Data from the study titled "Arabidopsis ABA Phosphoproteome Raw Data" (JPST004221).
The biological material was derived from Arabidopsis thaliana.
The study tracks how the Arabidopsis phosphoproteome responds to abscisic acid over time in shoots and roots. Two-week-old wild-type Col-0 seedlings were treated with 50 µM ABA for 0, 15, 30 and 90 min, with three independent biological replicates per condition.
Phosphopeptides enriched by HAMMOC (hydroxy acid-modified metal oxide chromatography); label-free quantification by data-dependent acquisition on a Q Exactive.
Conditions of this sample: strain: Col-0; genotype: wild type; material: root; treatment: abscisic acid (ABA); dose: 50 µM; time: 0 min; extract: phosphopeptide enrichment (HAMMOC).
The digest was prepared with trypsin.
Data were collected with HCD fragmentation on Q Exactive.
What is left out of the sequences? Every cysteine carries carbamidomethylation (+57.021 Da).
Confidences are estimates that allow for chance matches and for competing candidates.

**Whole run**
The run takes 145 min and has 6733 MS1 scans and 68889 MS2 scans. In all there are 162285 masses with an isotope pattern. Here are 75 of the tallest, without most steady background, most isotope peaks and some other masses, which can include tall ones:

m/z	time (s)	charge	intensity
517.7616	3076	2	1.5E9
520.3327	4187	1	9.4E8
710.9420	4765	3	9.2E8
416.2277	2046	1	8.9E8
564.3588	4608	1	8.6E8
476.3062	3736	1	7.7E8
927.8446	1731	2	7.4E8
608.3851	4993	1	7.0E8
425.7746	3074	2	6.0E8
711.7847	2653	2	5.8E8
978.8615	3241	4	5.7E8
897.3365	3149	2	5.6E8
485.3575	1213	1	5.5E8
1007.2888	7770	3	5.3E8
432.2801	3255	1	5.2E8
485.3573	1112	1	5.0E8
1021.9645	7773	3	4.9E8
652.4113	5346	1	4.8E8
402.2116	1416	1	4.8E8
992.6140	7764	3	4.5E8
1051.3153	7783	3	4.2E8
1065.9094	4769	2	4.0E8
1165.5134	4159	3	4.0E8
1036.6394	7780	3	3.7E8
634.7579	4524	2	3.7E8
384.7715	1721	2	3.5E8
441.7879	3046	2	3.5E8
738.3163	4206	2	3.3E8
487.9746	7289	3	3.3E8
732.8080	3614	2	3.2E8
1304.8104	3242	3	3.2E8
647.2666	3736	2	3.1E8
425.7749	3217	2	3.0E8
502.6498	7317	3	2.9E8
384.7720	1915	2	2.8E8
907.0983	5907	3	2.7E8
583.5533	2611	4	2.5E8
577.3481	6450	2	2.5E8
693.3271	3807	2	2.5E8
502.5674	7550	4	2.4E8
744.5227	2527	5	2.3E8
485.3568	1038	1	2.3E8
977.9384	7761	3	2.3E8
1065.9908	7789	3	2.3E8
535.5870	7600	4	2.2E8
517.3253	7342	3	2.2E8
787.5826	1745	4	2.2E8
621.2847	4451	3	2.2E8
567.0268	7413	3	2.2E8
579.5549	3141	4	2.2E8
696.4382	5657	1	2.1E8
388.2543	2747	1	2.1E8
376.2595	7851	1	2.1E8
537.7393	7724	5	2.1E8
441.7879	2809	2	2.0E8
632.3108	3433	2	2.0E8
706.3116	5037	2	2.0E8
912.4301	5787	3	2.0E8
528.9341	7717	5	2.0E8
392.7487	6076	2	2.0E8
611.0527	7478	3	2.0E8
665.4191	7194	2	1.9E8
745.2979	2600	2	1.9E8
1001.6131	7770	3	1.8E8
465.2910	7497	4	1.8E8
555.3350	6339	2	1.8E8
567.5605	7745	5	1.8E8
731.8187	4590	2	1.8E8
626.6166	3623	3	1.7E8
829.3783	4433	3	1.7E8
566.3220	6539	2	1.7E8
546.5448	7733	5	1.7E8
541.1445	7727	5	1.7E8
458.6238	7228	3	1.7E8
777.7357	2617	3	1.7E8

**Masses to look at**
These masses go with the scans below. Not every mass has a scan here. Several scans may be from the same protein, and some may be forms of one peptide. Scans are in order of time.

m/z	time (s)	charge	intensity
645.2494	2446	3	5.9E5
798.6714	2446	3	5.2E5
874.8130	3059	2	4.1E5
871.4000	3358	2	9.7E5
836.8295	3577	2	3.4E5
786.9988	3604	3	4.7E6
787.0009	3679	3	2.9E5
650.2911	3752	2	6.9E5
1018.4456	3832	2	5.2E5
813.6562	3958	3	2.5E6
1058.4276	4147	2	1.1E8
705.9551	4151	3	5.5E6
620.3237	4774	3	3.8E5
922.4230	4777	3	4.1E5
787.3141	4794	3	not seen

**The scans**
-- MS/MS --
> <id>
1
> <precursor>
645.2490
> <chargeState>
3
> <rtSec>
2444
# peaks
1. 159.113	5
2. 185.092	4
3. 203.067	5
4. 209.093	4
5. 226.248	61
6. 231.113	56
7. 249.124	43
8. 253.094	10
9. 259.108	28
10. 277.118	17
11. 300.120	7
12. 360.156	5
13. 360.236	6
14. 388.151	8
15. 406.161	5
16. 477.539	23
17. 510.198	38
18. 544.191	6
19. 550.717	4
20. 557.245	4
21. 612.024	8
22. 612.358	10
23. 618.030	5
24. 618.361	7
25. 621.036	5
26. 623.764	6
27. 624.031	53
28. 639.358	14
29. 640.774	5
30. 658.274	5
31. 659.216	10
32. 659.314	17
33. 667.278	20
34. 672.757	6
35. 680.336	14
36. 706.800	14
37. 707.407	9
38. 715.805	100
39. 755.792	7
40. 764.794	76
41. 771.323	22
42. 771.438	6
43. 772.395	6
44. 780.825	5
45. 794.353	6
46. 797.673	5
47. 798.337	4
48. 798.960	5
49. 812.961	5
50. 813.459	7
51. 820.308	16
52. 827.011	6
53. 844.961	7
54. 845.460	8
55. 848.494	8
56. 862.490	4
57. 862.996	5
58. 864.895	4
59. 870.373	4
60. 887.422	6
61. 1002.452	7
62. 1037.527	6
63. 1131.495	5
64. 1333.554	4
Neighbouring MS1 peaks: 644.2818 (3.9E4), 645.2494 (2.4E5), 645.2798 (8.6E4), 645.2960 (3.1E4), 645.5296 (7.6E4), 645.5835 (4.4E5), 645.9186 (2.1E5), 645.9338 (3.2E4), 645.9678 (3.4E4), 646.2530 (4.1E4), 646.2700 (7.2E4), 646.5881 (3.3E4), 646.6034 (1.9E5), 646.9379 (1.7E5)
Peptide matches:
- EFEPSDEDDIDS[Phospho]DRGK (99%)
Matched peaks:
ion	m/z
int PS	185.092
int SD	203.067
a2+	249.124
b2-H2O+	259.108
b2+	277.118
int PSD	300.120
y3+	360.236
b3-H2O+	388.151
b3+	406.161
y13+++	510.198
int PSDED	544.191
y9++	550.717
y11-H3PO4++	623.764
int PSDEDD	659.216
y6-H3PO4+	659.314
y12-H3PO4++	667.278
y11++	672.757
y13-H3PO4++	715.805
y13-H2O++	755.792
y13++	764.794
y7-H3PO4+	772.395
y14-H2O++	820.308
y7+	870.373
y8-H3PO4+	887.422
y9-H3PO4+	1002.452
y10-H3PO4+	1131.495
y12-H3PO4+	1333.554

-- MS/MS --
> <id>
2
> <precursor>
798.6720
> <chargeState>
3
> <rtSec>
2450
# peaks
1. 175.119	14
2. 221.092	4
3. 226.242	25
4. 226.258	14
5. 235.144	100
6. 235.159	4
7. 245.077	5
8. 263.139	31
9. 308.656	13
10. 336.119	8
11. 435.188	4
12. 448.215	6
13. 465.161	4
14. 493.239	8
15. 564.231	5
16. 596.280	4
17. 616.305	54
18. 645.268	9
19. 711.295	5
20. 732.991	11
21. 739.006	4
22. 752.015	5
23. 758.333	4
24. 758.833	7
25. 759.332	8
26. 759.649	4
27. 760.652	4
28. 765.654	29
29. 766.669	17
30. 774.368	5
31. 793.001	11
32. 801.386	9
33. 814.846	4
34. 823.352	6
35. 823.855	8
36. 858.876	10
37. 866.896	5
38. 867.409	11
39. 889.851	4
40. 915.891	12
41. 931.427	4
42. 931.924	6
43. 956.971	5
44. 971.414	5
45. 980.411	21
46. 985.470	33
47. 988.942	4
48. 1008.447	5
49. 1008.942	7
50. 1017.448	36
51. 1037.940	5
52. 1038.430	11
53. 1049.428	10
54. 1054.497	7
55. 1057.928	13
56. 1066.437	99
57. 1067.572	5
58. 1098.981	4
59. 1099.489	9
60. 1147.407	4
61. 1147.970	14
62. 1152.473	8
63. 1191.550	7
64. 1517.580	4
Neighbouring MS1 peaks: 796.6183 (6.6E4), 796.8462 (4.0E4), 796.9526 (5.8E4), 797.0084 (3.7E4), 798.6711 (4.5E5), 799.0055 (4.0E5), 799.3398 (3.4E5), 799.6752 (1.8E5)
Peptide matches:
- VYGDENAENLHS[Phospho]PSGQPASADR (99%)
Matched peaks:
ion	m/z
y1+	175.119
int YG	221.092
a2+	235.144
int DE	245.077
b2+	263.139
y6++	308.656
int YGD	336.119
b4+	435.188
y4+	448.215
int YGDE	465.161
y10++	493.239
b5+	564.231
y12-H3PO4++	596.280
y6+	616.305
y12++	645.268
y20+++	711.295
y14++	758.833
y14++ M+1	759.332
y21+++	765.654
y15-H3PO4++	774.368
precursor-NH3+++	793.001
y8+	801.386
y15-NH3++	814.846
y15++	823.352
y15++ M+1	823.855
y16++	858.876
y17-H3PO4++	866.896
b16++	889.851
y17++	915.891
y18-H3PO4++	931.427
y18-H3PO4++ M+1	931.924
y18-H2O++	971.414
y18++	980.411
y10+	985.470
y19-H3PO4++	988.942
y20-H3PO4++	1017.448
y11-H3PO4+	1054.497
y20-NH3++	1057.928
y20++	1066.437
y21-H3PO4++	1098.981
y21-H3PO4++ M+1	1099.489
y21++	1147.970
y11+	1152.473
y12-H3PO4+	1191.550

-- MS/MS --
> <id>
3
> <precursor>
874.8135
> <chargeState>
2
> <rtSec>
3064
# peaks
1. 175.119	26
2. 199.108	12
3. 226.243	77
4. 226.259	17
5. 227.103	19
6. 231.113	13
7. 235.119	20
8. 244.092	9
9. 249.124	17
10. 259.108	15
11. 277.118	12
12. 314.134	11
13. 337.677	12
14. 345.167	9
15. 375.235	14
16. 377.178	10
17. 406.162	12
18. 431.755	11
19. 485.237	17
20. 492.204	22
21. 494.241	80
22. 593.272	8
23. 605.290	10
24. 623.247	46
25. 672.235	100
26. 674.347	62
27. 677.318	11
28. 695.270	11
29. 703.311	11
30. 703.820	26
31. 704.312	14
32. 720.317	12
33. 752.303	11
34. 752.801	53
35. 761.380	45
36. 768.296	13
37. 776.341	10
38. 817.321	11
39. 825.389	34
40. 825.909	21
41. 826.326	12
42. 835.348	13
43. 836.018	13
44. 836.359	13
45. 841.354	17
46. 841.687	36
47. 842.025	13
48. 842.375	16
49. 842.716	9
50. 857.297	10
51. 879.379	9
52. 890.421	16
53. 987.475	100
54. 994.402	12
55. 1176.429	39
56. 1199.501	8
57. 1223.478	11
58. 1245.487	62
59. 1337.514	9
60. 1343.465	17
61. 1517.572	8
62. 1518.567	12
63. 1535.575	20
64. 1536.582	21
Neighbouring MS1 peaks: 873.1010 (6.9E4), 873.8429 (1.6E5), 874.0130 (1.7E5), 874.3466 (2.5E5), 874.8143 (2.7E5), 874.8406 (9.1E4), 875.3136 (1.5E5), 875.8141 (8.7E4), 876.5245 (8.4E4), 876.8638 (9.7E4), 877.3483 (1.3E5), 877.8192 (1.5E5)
Compared with scan 1, the neutral mass is about 185.11 Da lighter. Recurring here: scan 1's b2+ and b3+. Moved by the same mass, divided by the ion's charge: that scan's y3+ to 175.119 (y1+ here), y13++ to 672.235 (y11++ here).
Peptide matches:
- EFEPS[Phospho]DEDDIDSDR (99%)
Matched peaks:
ion	m/z
y1+	175.119
a2+	249.124
b2-H2O+	259.108
b2+	277.118
y3+	377.178
b3+	406.162
y4+	492.204
y5+	605.290
y11-H3PO4++	623.247
y11++	672.235
y6+	720.317
y7+	835.348
y11-H3PO4+	1245.487
y11+	1343.465

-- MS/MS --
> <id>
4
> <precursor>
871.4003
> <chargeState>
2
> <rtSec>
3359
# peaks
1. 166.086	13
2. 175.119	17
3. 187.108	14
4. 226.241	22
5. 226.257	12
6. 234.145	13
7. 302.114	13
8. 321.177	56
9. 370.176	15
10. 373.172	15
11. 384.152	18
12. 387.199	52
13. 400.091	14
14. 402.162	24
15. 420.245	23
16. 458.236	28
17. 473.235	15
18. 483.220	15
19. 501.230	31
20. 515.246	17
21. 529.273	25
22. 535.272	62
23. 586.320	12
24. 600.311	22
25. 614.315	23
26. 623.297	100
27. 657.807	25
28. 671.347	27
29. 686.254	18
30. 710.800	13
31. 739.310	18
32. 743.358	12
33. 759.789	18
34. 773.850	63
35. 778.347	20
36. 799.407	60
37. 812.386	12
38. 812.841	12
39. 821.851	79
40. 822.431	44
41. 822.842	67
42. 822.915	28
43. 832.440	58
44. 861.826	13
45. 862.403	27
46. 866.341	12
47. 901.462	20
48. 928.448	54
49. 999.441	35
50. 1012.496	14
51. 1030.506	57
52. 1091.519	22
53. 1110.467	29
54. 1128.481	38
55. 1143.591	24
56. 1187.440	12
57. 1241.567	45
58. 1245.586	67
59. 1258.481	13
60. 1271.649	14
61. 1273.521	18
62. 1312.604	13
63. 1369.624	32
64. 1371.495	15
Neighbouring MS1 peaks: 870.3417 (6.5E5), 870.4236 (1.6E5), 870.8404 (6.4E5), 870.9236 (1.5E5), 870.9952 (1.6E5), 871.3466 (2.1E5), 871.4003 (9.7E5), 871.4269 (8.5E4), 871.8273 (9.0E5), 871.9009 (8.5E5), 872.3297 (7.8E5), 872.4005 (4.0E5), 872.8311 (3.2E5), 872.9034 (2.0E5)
Peptide matches:
- VSGEGAIES[Phospho]PTVDVSSK (98%)
Matched peaks:
ion	m/z
b2+	187.108
y2+	234.145
y3+	321.177
b4+	373.172
y4+	420.245
a6+	473.235
b6-H2O+	483.220
b6+	501.230
y5+	535.272
a7+	586.320
b7+	614.315
b8+	743.358
y15++	778.347
b9-H3PO4+	812.386
y8+	832.440
y9-H3PO4+	901.462
y9+	999.441
y10-H3PO4+	1030.506
y10-H2O+	1110.467
y10+	1128.481
y11-H3PO4+	1143.591
y11+	1241.567
y13-H3PO4+	1271.649
y12+	1312.604
y13+	1369.624

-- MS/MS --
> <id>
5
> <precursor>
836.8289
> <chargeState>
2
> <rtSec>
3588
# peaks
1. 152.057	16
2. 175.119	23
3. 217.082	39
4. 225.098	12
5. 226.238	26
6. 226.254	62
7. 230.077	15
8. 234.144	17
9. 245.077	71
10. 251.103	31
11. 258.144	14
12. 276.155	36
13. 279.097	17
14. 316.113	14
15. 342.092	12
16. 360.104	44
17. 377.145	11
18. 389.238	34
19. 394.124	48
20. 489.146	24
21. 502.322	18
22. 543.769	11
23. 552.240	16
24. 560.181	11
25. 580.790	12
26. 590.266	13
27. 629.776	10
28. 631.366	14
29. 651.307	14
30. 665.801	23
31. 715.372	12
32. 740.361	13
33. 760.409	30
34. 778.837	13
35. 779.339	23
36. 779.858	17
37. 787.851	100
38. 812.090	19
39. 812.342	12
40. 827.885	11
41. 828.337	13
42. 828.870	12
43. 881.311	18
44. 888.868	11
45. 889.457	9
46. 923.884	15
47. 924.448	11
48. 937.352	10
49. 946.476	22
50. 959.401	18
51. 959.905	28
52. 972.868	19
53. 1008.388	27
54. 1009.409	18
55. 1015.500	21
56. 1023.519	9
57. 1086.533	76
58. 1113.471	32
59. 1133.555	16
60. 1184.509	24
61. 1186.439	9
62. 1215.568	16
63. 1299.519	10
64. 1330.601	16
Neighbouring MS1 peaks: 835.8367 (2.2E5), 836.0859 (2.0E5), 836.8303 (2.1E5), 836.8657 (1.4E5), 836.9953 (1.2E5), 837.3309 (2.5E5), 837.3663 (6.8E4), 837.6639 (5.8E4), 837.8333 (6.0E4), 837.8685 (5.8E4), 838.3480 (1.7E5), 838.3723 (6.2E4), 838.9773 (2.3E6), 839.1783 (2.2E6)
Peptide matches:
- DEDEAS[Phospho]GEEELLEK (99%)
Matched peaks:
ion	m/z
a2+	217.082
b2+	245.077
y2-H2O+	258.144
y2+	276.155
int DEA	316.113
b3-H2O+	342.092
b3+	360.104
y3+	389.238
b4+	489.146
y4+	502.322
y10-H3PO4++	543.769
b5+	560.181
y5+	631.366
y12-H3PO4++	665.801
y6+	760.409
y7+	889.457
y8+	946.476
y9-H3PO4+	1015.500
y10-H3PO4+	1086.533
y9+	1113.471
y10+	1184.509
b11-H3PO4+	1186.439
y11-H3PO4+	1215.568
b12-H3PO4+	1299.519
y12-H3PO4+	1330.601

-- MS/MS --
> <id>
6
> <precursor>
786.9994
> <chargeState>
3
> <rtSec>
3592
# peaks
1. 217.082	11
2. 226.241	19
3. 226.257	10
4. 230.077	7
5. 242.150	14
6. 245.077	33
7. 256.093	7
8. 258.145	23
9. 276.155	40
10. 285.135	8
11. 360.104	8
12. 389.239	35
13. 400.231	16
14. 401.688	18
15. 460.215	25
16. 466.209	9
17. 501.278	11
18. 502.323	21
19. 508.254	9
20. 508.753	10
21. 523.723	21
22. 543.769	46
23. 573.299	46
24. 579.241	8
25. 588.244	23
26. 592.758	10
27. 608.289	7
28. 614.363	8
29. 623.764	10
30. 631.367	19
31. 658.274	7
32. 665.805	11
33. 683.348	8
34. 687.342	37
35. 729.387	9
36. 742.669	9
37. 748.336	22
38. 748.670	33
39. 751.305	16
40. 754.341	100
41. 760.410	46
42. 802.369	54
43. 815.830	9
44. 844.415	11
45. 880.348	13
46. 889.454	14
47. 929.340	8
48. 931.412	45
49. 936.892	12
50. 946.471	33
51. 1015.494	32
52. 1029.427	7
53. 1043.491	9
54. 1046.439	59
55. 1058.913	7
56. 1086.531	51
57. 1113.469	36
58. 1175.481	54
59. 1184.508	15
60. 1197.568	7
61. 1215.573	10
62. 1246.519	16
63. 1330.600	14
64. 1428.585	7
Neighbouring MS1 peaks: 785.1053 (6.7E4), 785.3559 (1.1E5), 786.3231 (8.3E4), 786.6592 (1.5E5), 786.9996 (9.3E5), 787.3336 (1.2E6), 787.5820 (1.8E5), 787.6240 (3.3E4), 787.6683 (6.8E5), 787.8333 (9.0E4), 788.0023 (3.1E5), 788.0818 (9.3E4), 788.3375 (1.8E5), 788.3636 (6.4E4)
Relative to scan 5, this peptide measures about 686.33 Da heavier. Shared peaks include that scan's y3+, y4+, y5+, y6+, y7+, y8+, y9+ and y10+. Shifted by that mass: scan 5's b2+ to 931.412 (b8+ here), b3+ to 1046.439 (b9+ here), b4+ to 1175.481 (b10+ here), b5+ to 1246.519 (b11+ here).
Peptide matches:
- SRSEINDEDEAS[Phospho]GEEELLEK (99%)
Matched peaks:
ion	m/z
int SE	217.082
int ND	230.077
int DE	245.077
y2-H2O+	258.145
y2+	276.155
int DED	360.104
y3+	389.239
b7++	401.688
b4+	460.215
b8++	466.209
y4+	502.323
y9-H3PO4++	508.254
y9-H3PO4++ M+1	508.753
b9++	523.723
y10-H3PO4++	543.769
b5+	573.299
b10-H2O++	579.241
b10++	588.244
y10++	592.758
y11-H3PO4++	608.289
b11++	623.764
y5+	631.367
b12-H3PO4++	658.274
y12-H3PO4++	665.805
b6+	687.342
b14-H3PO4++	751.305
precursor-H3PO4+++	754.341
y6+	760.410
b7+	802.369
b15-H3PO4++	815.830
b16-H3PO4++	880.348
y7+	889.454
b16++	929.340
b8+	931.412
b17-H3PO4++	936.892
y8+	946.471
y9-H3PO4+	1015.494
b9+	1046.439
y10-H3PO4+	1086.531
y9+	1113.469
b10+	1175.481
y10+	1184.508
y11-H3PO4+	1215.573
b11+	1246.519
y12-H3PO4+	1330.600
y12+	1428.585

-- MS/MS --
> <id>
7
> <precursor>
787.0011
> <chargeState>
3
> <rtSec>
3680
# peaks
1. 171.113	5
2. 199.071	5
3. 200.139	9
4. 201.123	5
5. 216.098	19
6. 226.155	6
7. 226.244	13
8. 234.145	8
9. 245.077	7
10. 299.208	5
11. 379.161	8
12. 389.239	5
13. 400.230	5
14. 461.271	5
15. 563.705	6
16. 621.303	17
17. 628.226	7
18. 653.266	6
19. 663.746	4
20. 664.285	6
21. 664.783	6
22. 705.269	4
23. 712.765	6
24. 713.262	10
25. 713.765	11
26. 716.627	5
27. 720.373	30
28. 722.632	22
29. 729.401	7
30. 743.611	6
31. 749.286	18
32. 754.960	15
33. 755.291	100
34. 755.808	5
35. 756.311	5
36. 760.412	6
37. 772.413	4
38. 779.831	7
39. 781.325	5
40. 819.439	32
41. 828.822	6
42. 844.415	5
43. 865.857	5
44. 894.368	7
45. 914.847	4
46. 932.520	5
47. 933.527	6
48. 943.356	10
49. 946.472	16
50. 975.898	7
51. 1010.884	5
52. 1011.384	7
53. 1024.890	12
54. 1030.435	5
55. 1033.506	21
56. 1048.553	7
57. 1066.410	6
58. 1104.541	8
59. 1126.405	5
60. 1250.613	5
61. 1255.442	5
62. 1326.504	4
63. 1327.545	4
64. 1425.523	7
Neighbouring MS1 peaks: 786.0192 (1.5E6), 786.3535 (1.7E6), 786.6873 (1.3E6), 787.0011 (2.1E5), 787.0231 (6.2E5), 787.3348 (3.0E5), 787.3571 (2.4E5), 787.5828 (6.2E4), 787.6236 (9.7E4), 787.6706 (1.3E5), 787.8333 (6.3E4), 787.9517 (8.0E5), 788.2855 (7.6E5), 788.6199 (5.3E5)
Same precursor as scan 6. A modification may sit on another residue here, which would move the fragments between the two sites. The peaks in common include scan 6's y3+, y6+ and y8+.
Peptide matches:
- S[Phospho]RSEINDEDEASGEEELLEK (60%)
- SRS[Phospho]EINDEDEASGEEELLEK (25%)
The doubt is over which residue is modified.
Matched peaks under the best match:
ion	m/z
y3+	389.239
b9++	563.705
b10++	628.226
b5+	653.266
b11++	663.746
y6+	760.412
precursor-NH3+++	781.325
y8+	946.472
b8+	1011.384
y9+	1033.506
y10+	1104.541
b9+	1126.405
b10+	1255.442

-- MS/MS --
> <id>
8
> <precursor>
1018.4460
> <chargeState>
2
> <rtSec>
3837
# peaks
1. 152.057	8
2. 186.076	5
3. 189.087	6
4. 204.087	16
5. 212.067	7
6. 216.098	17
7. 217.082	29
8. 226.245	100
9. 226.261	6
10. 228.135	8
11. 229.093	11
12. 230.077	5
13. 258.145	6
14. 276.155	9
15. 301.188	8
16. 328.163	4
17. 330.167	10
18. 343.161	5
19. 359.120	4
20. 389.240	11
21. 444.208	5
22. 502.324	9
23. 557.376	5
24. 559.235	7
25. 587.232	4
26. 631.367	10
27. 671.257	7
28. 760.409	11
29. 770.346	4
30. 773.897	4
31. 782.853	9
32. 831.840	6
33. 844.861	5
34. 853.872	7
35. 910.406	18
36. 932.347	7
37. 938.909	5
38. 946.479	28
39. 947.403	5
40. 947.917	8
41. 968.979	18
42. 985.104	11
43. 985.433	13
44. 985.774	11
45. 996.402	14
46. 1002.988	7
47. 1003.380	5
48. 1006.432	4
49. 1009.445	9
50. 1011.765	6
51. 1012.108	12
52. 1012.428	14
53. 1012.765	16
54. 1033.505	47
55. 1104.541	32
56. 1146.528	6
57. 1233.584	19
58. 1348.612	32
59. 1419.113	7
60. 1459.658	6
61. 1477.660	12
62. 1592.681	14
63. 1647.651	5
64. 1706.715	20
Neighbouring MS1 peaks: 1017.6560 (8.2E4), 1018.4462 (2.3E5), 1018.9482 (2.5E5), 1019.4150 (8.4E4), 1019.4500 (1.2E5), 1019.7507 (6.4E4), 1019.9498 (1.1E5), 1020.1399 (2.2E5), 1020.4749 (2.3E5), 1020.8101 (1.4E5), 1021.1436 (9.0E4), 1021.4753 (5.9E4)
Relative to scan 6, this peptide measures about 323.10 Da lighter. Shared peaks include scan 6's y2+, y3+, y4+, y5+, y6+ and y8+.
Peptide matches:
- SEINDEDEASGEEELLEK (99%)
Matched peaks:
ion	m/z
a2+	189.087
int ASG	216.098
b2+	217.082
int IN	228.135
int ND	230.077
y2-H2O+	258.145
y2+	276.155
b3+	330.167
int IND	343.161
int NDE	359.120
y3+	389.240
b4+	444.208
y4+	502.324
b5+	559.235
y5+	631.367
b6-NH3+	671.257
y6+	760.409
y15-H2O++	844.861
y15++	853.872
y16++	910.406
b8+	932.347
y8+	946.479
b9+	1003.380
precursor-H2O++	1009.445
y9+	1033.505
y10+	1104.541
y11+	1233.584
y12+	1348.612
y13+	1477.660
y14+	1592.681
b15+	1647.651
y15+	1706.715

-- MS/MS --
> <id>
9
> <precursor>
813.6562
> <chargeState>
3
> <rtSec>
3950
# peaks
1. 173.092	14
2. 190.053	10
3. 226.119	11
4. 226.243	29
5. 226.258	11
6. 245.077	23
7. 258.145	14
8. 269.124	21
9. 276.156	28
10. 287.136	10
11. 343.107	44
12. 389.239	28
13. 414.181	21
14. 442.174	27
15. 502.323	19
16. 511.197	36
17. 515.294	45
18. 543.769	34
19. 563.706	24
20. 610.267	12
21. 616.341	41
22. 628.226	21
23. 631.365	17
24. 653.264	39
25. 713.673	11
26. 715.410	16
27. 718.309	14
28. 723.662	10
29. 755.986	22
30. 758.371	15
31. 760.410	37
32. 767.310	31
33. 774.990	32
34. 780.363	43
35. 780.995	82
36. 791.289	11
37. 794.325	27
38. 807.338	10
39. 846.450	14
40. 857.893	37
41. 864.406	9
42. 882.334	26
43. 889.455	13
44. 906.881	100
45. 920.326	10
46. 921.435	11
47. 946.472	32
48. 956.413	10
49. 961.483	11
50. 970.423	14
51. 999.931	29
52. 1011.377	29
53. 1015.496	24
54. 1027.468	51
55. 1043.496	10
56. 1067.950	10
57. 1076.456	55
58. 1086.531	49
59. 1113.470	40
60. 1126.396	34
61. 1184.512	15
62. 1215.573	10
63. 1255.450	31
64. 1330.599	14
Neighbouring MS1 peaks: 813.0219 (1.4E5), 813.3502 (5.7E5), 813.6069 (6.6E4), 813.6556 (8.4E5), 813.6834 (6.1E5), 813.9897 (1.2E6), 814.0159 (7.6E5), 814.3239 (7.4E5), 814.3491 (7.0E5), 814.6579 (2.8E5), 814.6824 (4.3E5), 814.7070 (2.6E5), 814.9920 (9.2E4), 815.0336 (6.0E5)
Against scan 6, the neutral mass is about 79.97 Da heavier. The peaks in common include scan 6's y3+, y4+, y5+, y6+, y7+, y8+, y9+ and y10+. Moved by the same mass: scan 6's b5+ to 653.264, b6+ to 767.310, b7+ to 882.334, b8+ to 1011.377, b9+ to 1126.396.
Peptide matches:
- S[Phospho]RSEINDEDEAS[Phospho]GEEELLEK (60%)
- SRS[Phospho]EINDEDEAS[Phospho]GEEELLEK (40%)
The doubt is over which residue is modified.
Matched peaks under the best match:
ion	m/z
int DE	245.077
y2-H2O+	258.145
y2+	276.156
y3+	389.239
y4+	502.323
y10-H3PO4++	543.769
b9++	563.706
b10++	628.226
y5+	631.365
b5+	653.264
y6+	760.410
b6+	767.310
precursor-H3PO4+++	780.995
b14-H3PO4++	791.289
b7+	882.334
y7+	889.455
b16-H3PO4++	920.326
y8+	946.472
b8+	1011.377
y9-H3PO4+	1015.496
y10-H3PO4+	1086.531
y9+	1113.470
b9+	1126.396
y10+	1184.512
y11-H3PO4+	1215.573
b10+	1255.450
y12-H3PO4+	1330.599

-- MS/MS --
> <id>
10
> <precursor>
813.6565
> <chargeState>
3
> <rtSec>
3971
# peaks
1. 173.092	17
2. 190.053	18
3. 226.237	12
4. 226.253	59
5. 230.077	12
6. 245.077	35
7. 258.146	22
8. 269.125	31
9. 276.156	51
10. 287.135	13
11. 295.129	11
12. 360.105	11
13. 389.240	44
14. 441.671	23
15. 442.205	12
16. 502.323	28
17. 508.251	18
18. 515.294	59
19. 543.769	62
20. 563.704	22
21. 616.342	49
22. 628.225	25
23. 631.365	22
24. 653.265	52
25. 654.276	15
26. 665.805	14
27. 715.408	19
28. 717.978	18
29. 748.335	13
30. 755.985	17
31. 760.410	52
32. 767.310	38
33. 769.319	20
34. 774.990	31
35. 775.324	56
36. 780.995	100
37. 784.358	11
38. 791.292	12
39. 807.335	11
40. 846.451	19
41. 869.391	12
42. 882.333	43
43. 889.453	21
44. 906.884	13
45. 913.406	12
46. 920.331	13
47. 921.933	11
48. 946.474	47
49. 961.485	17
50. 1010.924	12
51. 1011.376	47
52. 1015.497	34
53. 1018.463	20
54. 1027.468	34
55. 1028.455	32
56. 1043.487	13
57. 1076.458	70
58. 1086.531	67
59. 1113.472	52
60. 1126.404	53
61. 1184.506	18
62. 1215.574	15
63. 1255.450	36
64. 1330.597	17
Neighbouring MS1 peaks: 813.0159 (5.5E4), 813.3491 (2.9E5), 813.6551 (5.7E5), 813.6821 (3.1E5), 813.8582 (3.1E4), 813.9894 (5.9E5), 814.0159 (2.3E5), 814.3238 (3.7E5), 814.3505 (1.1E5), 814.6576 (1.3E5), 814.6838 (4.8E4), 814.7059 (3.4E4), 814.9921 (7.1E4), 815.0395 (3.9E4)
Relative to scan 6, the neutral mass is about 79.97 Da heavier. The peaks in common include scan 6's y3+, y4+, y5+, y6+, y7+, y8+, y9+ and y10+. Shifted by that mass, divided by the ion's charge: that scan's b5+ to 653.265, b6+ to 767.310, b7+ to 882.333, b7++ to 441.671, b8+ to 1011.376.
Peptide matches:
- S[Phospho]RSEINDEDEAS[Phospho]GEEELLEK (55%)
- SRS[Phospho]EINDEDEAS[Phospho]GEEELLEK (45%)
The doubt is over which residue is modified.
Matched peaks under the best match:
ion	m/z
int ND	230.077
int DE	245.077
y2-H2O+	258.146
y2+	276.156
int DED	360.105
y3+	389.240
b7++	441.671
b4-H3PO4+	442.205
y4+	502.323
y9-H3PO4++	508.251
y10-H3PO4++	543.769
b9++	563.704
b10++	628.225
y5+	631.365
b5+	653.265
y12-H3PO4++	665.805
y6+	760.410
b6+	767.310
precursor-H3PO4+++	780.995
b7-H3PO4+	784.358
b14-H3PO4++	791.292
b7+	882.333
y7+	889.453
b8-H3PO4+	913.406
b16-H3PO4++	920.331
y8+	946.474
b8+	1011.376
y9-H3PO4+	1015.497
y10-H3PO4+	1086.531
y9+	1113.472
b9+	1126.404
y10+	1184.506
y11-H3PO4+	1215.574
b10+	1255.450
y12-H3PO4+	1330.597

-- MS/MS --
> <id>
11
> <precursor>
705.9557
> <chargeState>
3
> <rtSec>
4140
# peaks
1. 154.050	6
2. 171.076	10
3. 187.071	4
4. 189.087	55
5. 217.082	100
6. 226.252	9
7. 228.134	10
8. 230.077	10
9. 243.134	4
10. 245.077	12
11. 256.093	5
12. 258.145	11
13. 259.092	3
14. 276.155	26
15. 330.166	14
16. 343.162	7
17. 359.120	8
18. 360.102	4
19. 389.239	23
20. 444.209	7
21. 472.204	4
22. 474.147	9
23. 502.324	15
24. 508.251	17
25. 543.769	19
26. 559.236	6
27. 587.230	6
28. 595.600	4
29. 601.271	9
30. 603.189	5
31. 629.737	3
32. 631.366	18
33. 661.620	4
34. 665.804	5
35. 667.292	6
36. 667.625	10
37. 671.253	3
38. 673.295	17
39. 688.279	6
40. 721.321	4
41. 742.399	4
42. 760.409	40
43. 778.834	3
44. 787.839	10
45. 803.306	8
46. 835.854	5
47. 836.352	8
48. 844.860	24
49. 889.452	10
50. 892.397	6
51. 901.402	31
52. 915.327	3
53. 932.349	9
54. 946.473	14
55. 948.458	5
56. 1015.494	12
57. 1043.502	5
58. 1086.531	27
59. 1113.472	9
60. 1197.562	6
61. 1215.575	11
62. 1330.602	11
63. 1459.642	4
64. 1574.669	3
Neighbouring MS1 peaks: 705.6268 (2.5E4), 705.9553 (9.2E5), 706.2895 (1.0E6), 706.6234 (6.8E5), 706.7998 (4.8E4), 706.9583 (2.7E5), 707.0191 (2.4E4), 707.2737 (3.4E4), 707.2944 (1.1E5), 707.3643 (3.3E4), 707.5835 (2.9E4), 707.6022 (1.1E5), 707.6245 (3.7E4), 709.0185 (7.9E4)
Against scan 8, this peptide measures about 79.97 Da heavier. Shared peaks include that scan's b5+, b8+, y2+, y3+, y4+, y5+, y6+ and y8+. Shifted by that mass: that scan's y9+ to 1113.472.
Peptide matches:
- SEINDEDEAS[Phospho]GEEELLEK (99%)
Matched peaks:
ion	m/z
int GE	187.071
a2+	189.087
b2+	217.082
int IN	228.134
int ND	230.077
int EI	243.134
int DE	245.077
y2-H2O+	258.145
int EE	259.092
y2+	276.155
b3+	330.166
int IND	343.162
int NDE	359.120
int DED	360.102
y3+	389.239
b4+	444.209
int EIND	472.204
int NDED	474.147
y4+	502.324
y9-H3PO4++	508.251
y10-H3PO4++	543.769
b5+	559.236
y5+	631.366
y12-H3PO4++	665.804
b6-NH3+	671.253
precursor-H3PO4+++	673.295
b6+	688.279
y6-H2O+	742.399
y6+	760.409
y14-H3PO4++	787.839
b7+	803.306
y15-H3PO4++	844.860
y7+	889.452
y16-H3PO4++	901.402
b8-NH3+	915.327
b8+	932.349
y8+	946.473
y9-H3PO4+	1015.494
y10-H3PO4+	1086.531
y9+	1113.472
y11-H3PO4+	1215.575
y12-H3PO4+	1330.602
y13-H3PO4+	1459.642
y14-H3PO4+	1574.669

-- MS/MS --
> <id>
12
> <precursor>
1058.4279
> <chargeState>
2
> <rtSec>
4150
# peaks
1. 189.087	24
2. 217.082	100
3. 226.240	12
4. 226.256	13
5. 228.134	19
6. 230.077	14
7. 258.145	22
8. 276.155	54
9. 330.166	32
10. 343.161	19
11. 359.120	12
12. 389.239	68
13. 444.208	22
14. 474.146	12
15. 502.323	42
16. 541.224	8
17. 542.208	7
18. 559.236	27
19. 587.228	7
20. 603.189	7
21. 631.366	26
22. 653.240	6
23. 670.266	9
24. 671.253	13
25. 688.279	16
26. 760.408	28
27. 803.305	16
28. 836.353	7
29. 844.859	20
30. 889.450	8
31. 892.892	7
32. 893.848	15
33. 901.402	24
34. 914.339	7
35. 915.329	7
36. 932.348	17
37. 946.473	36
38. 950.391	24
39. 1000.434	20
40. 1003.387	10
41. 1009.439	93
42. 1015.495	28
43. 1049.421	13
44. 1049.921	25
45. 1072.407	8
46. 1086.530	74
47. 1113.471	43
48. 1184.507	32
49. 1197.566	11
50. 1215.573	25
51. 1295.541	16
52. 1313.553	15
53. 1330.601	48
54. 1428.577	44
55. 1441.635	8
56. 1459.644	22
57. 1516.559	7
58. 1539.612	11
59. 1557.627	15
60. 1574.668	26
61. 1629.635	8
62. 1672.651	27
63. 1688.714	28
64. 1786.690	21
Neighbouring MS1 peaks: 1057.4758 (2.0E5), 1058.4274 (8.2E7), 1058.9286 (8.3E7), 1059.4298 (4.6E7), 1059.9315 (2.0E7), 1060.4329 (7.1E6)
Same neutral mass as scan 11, at another charge and at about the same time. Recurring here: scan 11's y2+, y3+, y4+, y5+, y6+, y7+, y8+ and y9+.
Peptide matches:
- SEINDEDEAS[Phospho]GEEELLEK (99%)
Matched peaks:
ion	m/z
a2+	189.087
b2+	217.082
int IN	228.134
int ND	230.077
y2-H2O+	258.145
y2+	276.155
b3+	330.166
int IND	343.161
int NDE	359.120
y3+	389.239
b4+	444.208
int NDED	474.146
y4+	502.323
b5-H2O+	541.224
b5-NH3+	542.208
b5+	559.236
y5+	631.366
b6-H2O+	670.266
b6-NH3+	671.253
b6+	688.279
y6+	760.408
b7+	803.305
y15-H3PO4++	844.859
y7+	889.450
y15++	893.848
y16-H3PO4++	901.402
b8-H2O+	914.339
b8-NH3+	915.329
b8+	932.348
y8+	946.473
y16++	950.391
b9+	1003.387
precursor-H3PO4++	1009.439
y9-H3PO4+	1015.495
precursor-H2O++	1049.421
precursor-NH3++	1049.921
b10-H3PO4+	1072.407
y10-H3PO4+	1086.530
y9+	1113.471
y10+	1184.507
y11-H3PO4+	1215.573
y11-H2O+	1295.541
y11+	1313.553
y12-H3PO4+	1330.601
y12+	1428.577
y13-H3PO4+	1459.644
b14-H3PO4+	1516.559
y13-H2O+	1539.612
y13+	1557.627
y14-H3PO4+	1574.668
b15-H3PO4+	1629.635
y14+	1672.651
y15-H3PO4+	1688.714
y15+	1786.690

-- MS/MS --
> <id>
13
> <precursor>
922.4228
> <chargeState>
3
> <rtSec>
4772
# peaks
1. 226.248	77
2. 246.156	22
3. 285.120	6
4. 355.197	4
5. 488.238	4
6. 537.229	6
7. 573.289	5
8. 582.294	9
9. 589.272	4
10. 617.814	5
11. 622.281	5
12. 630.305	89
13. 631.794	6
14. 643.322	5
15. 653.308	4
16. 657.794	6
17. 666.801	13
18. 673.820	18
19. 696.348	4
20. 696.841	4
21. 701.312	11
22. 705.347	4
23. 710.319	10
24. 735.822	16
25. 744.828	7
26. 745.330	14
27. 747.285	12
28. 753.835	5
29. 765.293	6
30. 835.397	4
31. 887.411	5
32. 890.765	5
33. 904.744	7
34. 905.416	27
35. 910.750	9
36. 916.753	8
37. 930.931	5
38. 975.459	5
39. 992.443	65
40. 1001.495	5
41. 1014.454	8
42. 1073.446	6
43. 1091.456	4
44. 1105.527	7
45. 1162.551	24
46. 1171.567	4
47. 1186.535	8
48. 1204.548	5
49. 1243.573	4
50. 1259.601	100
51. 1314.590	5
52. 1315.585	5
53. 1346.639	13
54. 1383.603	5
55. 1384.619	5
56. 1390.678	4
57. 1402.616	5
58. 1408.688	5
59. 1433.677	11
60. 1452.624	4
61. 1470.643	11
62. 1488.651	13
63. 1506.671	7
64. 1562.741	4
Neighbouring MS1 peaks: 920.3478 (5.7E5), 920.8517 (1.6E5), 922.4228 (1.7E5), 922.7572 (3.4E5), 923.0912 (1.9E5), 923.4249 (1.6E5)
Peptide matches: none found

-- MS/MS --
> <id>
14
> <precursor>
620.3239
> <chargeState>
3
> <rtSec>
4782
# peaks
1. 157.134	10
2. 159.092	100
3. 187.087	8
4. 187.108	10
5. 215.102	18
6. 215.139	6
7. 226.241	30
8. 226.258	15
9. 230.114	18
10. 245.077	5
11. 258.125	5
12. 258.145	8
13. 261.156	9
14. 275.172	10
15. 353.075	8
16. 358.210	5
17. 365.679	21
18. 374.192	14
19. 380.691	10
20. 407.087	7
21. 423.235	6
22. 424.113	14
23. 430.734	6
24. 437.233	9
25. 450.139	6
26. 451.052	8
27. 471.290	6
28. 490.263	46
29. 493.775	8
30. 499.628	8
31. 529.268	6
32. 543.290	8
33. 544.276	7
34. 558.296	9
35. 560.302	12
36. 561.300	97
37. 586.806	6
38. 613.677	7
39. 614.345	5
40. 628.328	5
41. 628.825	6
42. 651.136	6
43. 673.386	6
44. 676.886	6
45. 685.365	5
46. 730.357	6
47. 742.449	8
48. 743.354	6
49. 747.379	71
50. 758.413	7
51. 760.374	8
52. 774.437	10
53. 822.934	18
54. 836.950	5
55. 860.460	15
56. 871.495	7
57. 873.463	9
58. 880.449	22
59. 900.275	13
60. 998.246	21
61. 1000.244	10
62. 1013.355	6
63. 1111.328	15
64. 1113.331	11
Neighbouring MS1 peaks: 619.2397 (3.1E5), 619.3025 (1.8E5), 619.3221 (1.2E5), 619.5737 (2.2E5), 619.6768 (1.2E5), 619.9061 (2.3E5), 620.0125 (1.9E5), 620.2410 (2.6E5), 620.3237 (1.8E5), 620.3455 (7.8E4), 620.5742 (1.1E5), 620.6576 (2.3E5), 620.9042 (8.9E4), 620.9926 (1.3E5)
Peptide matches:
- VDEYITHNLTLGEINK (99%)
Matched peaks:
ion	m/z
a2+	187.108
b2+	215.102
y2+	261.156
y5+	560.302
y10-NH3++	561.300
y6+	673.386
y12++	676.886
y13++	758.413
y7+	774.437
y14++	822.934
y15++	880.449

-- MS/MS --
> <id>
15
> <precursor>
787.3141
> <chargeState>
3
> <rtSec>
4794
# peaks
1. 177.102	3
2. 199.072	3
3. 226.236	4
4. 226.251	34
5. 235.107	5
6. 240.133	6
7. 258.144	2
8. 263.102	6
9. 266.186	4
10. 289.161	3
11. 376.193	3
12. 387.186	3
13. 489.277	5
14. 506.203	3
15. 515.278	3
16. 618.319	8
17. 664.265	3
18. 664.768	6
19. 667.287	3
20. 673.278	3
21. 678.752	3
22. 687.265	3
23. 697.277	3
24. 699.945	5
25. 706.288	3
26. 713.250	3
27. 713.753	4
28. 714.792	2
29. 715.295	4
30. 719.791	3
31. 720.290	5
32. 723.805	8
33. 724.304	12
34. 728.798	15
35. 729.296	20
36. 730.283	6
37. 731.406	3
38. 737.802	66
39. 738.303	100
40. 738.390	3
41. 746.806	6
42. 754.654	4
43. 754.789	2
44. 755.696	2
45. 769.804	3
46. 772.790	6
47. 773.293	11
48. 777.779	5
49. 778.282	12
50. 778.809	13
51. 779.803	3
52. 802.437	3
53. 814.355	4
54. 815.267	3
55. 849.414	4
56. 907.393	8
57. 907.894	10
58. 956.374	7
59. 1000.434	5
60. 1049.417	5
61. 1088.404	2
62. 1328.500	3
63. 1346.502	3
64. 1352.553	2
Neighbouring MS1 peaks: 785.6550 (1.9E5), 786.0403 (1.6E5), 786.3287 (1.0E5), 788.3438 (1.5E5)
Peptide matches:
- FDWGEDS[Phospho]M[Oxidation]HNQDAIELSGGR (90%)
Matched peaks:
ion	m/z
a2+	235.107
b2+	263.102
y3+	289.161
y4+	376.193
y5+	489.277
b4+	506.203
y6+	618.319
y18+++	699.945
y7+	731.406
precursor-H3PO4+++	754.654
y8+	802.437
y15-H3PO4++	814.355
b13++	815.267
y17-H3PO4++	907.393
y17-H3PO4++ M+1	907.894
y17++	956.374
y18-H3PO4++	1000.434
y18++	1049.417

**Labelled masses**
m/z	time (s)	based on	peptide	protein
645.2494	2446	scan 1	EFEPSDEDDIDS[Phospho]DRGK	At1g55475 (Q940A5)
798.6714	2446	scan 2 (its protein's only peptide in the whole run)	VYGDENAENLHS[Phospho]PSGQPASADR	IRE (rests on one peptide)
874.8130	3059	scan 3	EFEPS[Phospho]DEDDIDSDR	At1g55475 (Q940A5)
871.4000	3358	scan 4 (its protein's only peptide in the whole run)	VSGEGAIES[Phospho]PTVDVSSK	AXS1 (rests on one peptide)
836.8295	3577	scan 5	DEDEAS[Phospho]GEEELLEK	HMGB1
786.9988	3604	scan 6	SRSEINDEDEAS[Phospho]GEEELLEK	HMGB1
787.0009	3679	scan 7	S[Phospho]RSEINDEDEASGEEELLEK (site uncertain)	HMGB1
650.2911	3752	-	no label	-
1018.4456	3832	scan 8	SEINDEDEASGEEELLEK	HMGB1
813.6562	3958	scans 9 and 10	S[Phospho]RSEINDEDEAS[Phospho]GEEELLEK (site uncertain)	HMGB1
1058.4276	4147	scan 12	SEINDEDEAS[Phospho]GEEELLEK	HMGB1
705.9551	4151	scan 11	SEINDEDEAS[Phospho]GEEELLEK	HMGB1
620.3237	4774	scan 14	VDEYITHNLTLGEINK	ADH2
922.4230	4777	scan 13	no label	-
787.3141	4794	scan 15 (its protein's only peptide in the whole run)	FDWGEDS[Phospho]M[Oxidation]HNQDAIELSGGR	At5g10290 (rests on one peptide)

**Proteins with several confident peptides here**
- Scans 1 and 3: 2 peptides of At1g55475 (At1g55475, Q940A5). These scans cover residues 98-113 of its 120 residues.
- Scans 5, 6, 7, 8, 9, 10, 11 and 12: 3 peptides of High mobility group B protein 1 (HMGB1, O49595). These scans cover residues 135-154 of its 178 residues.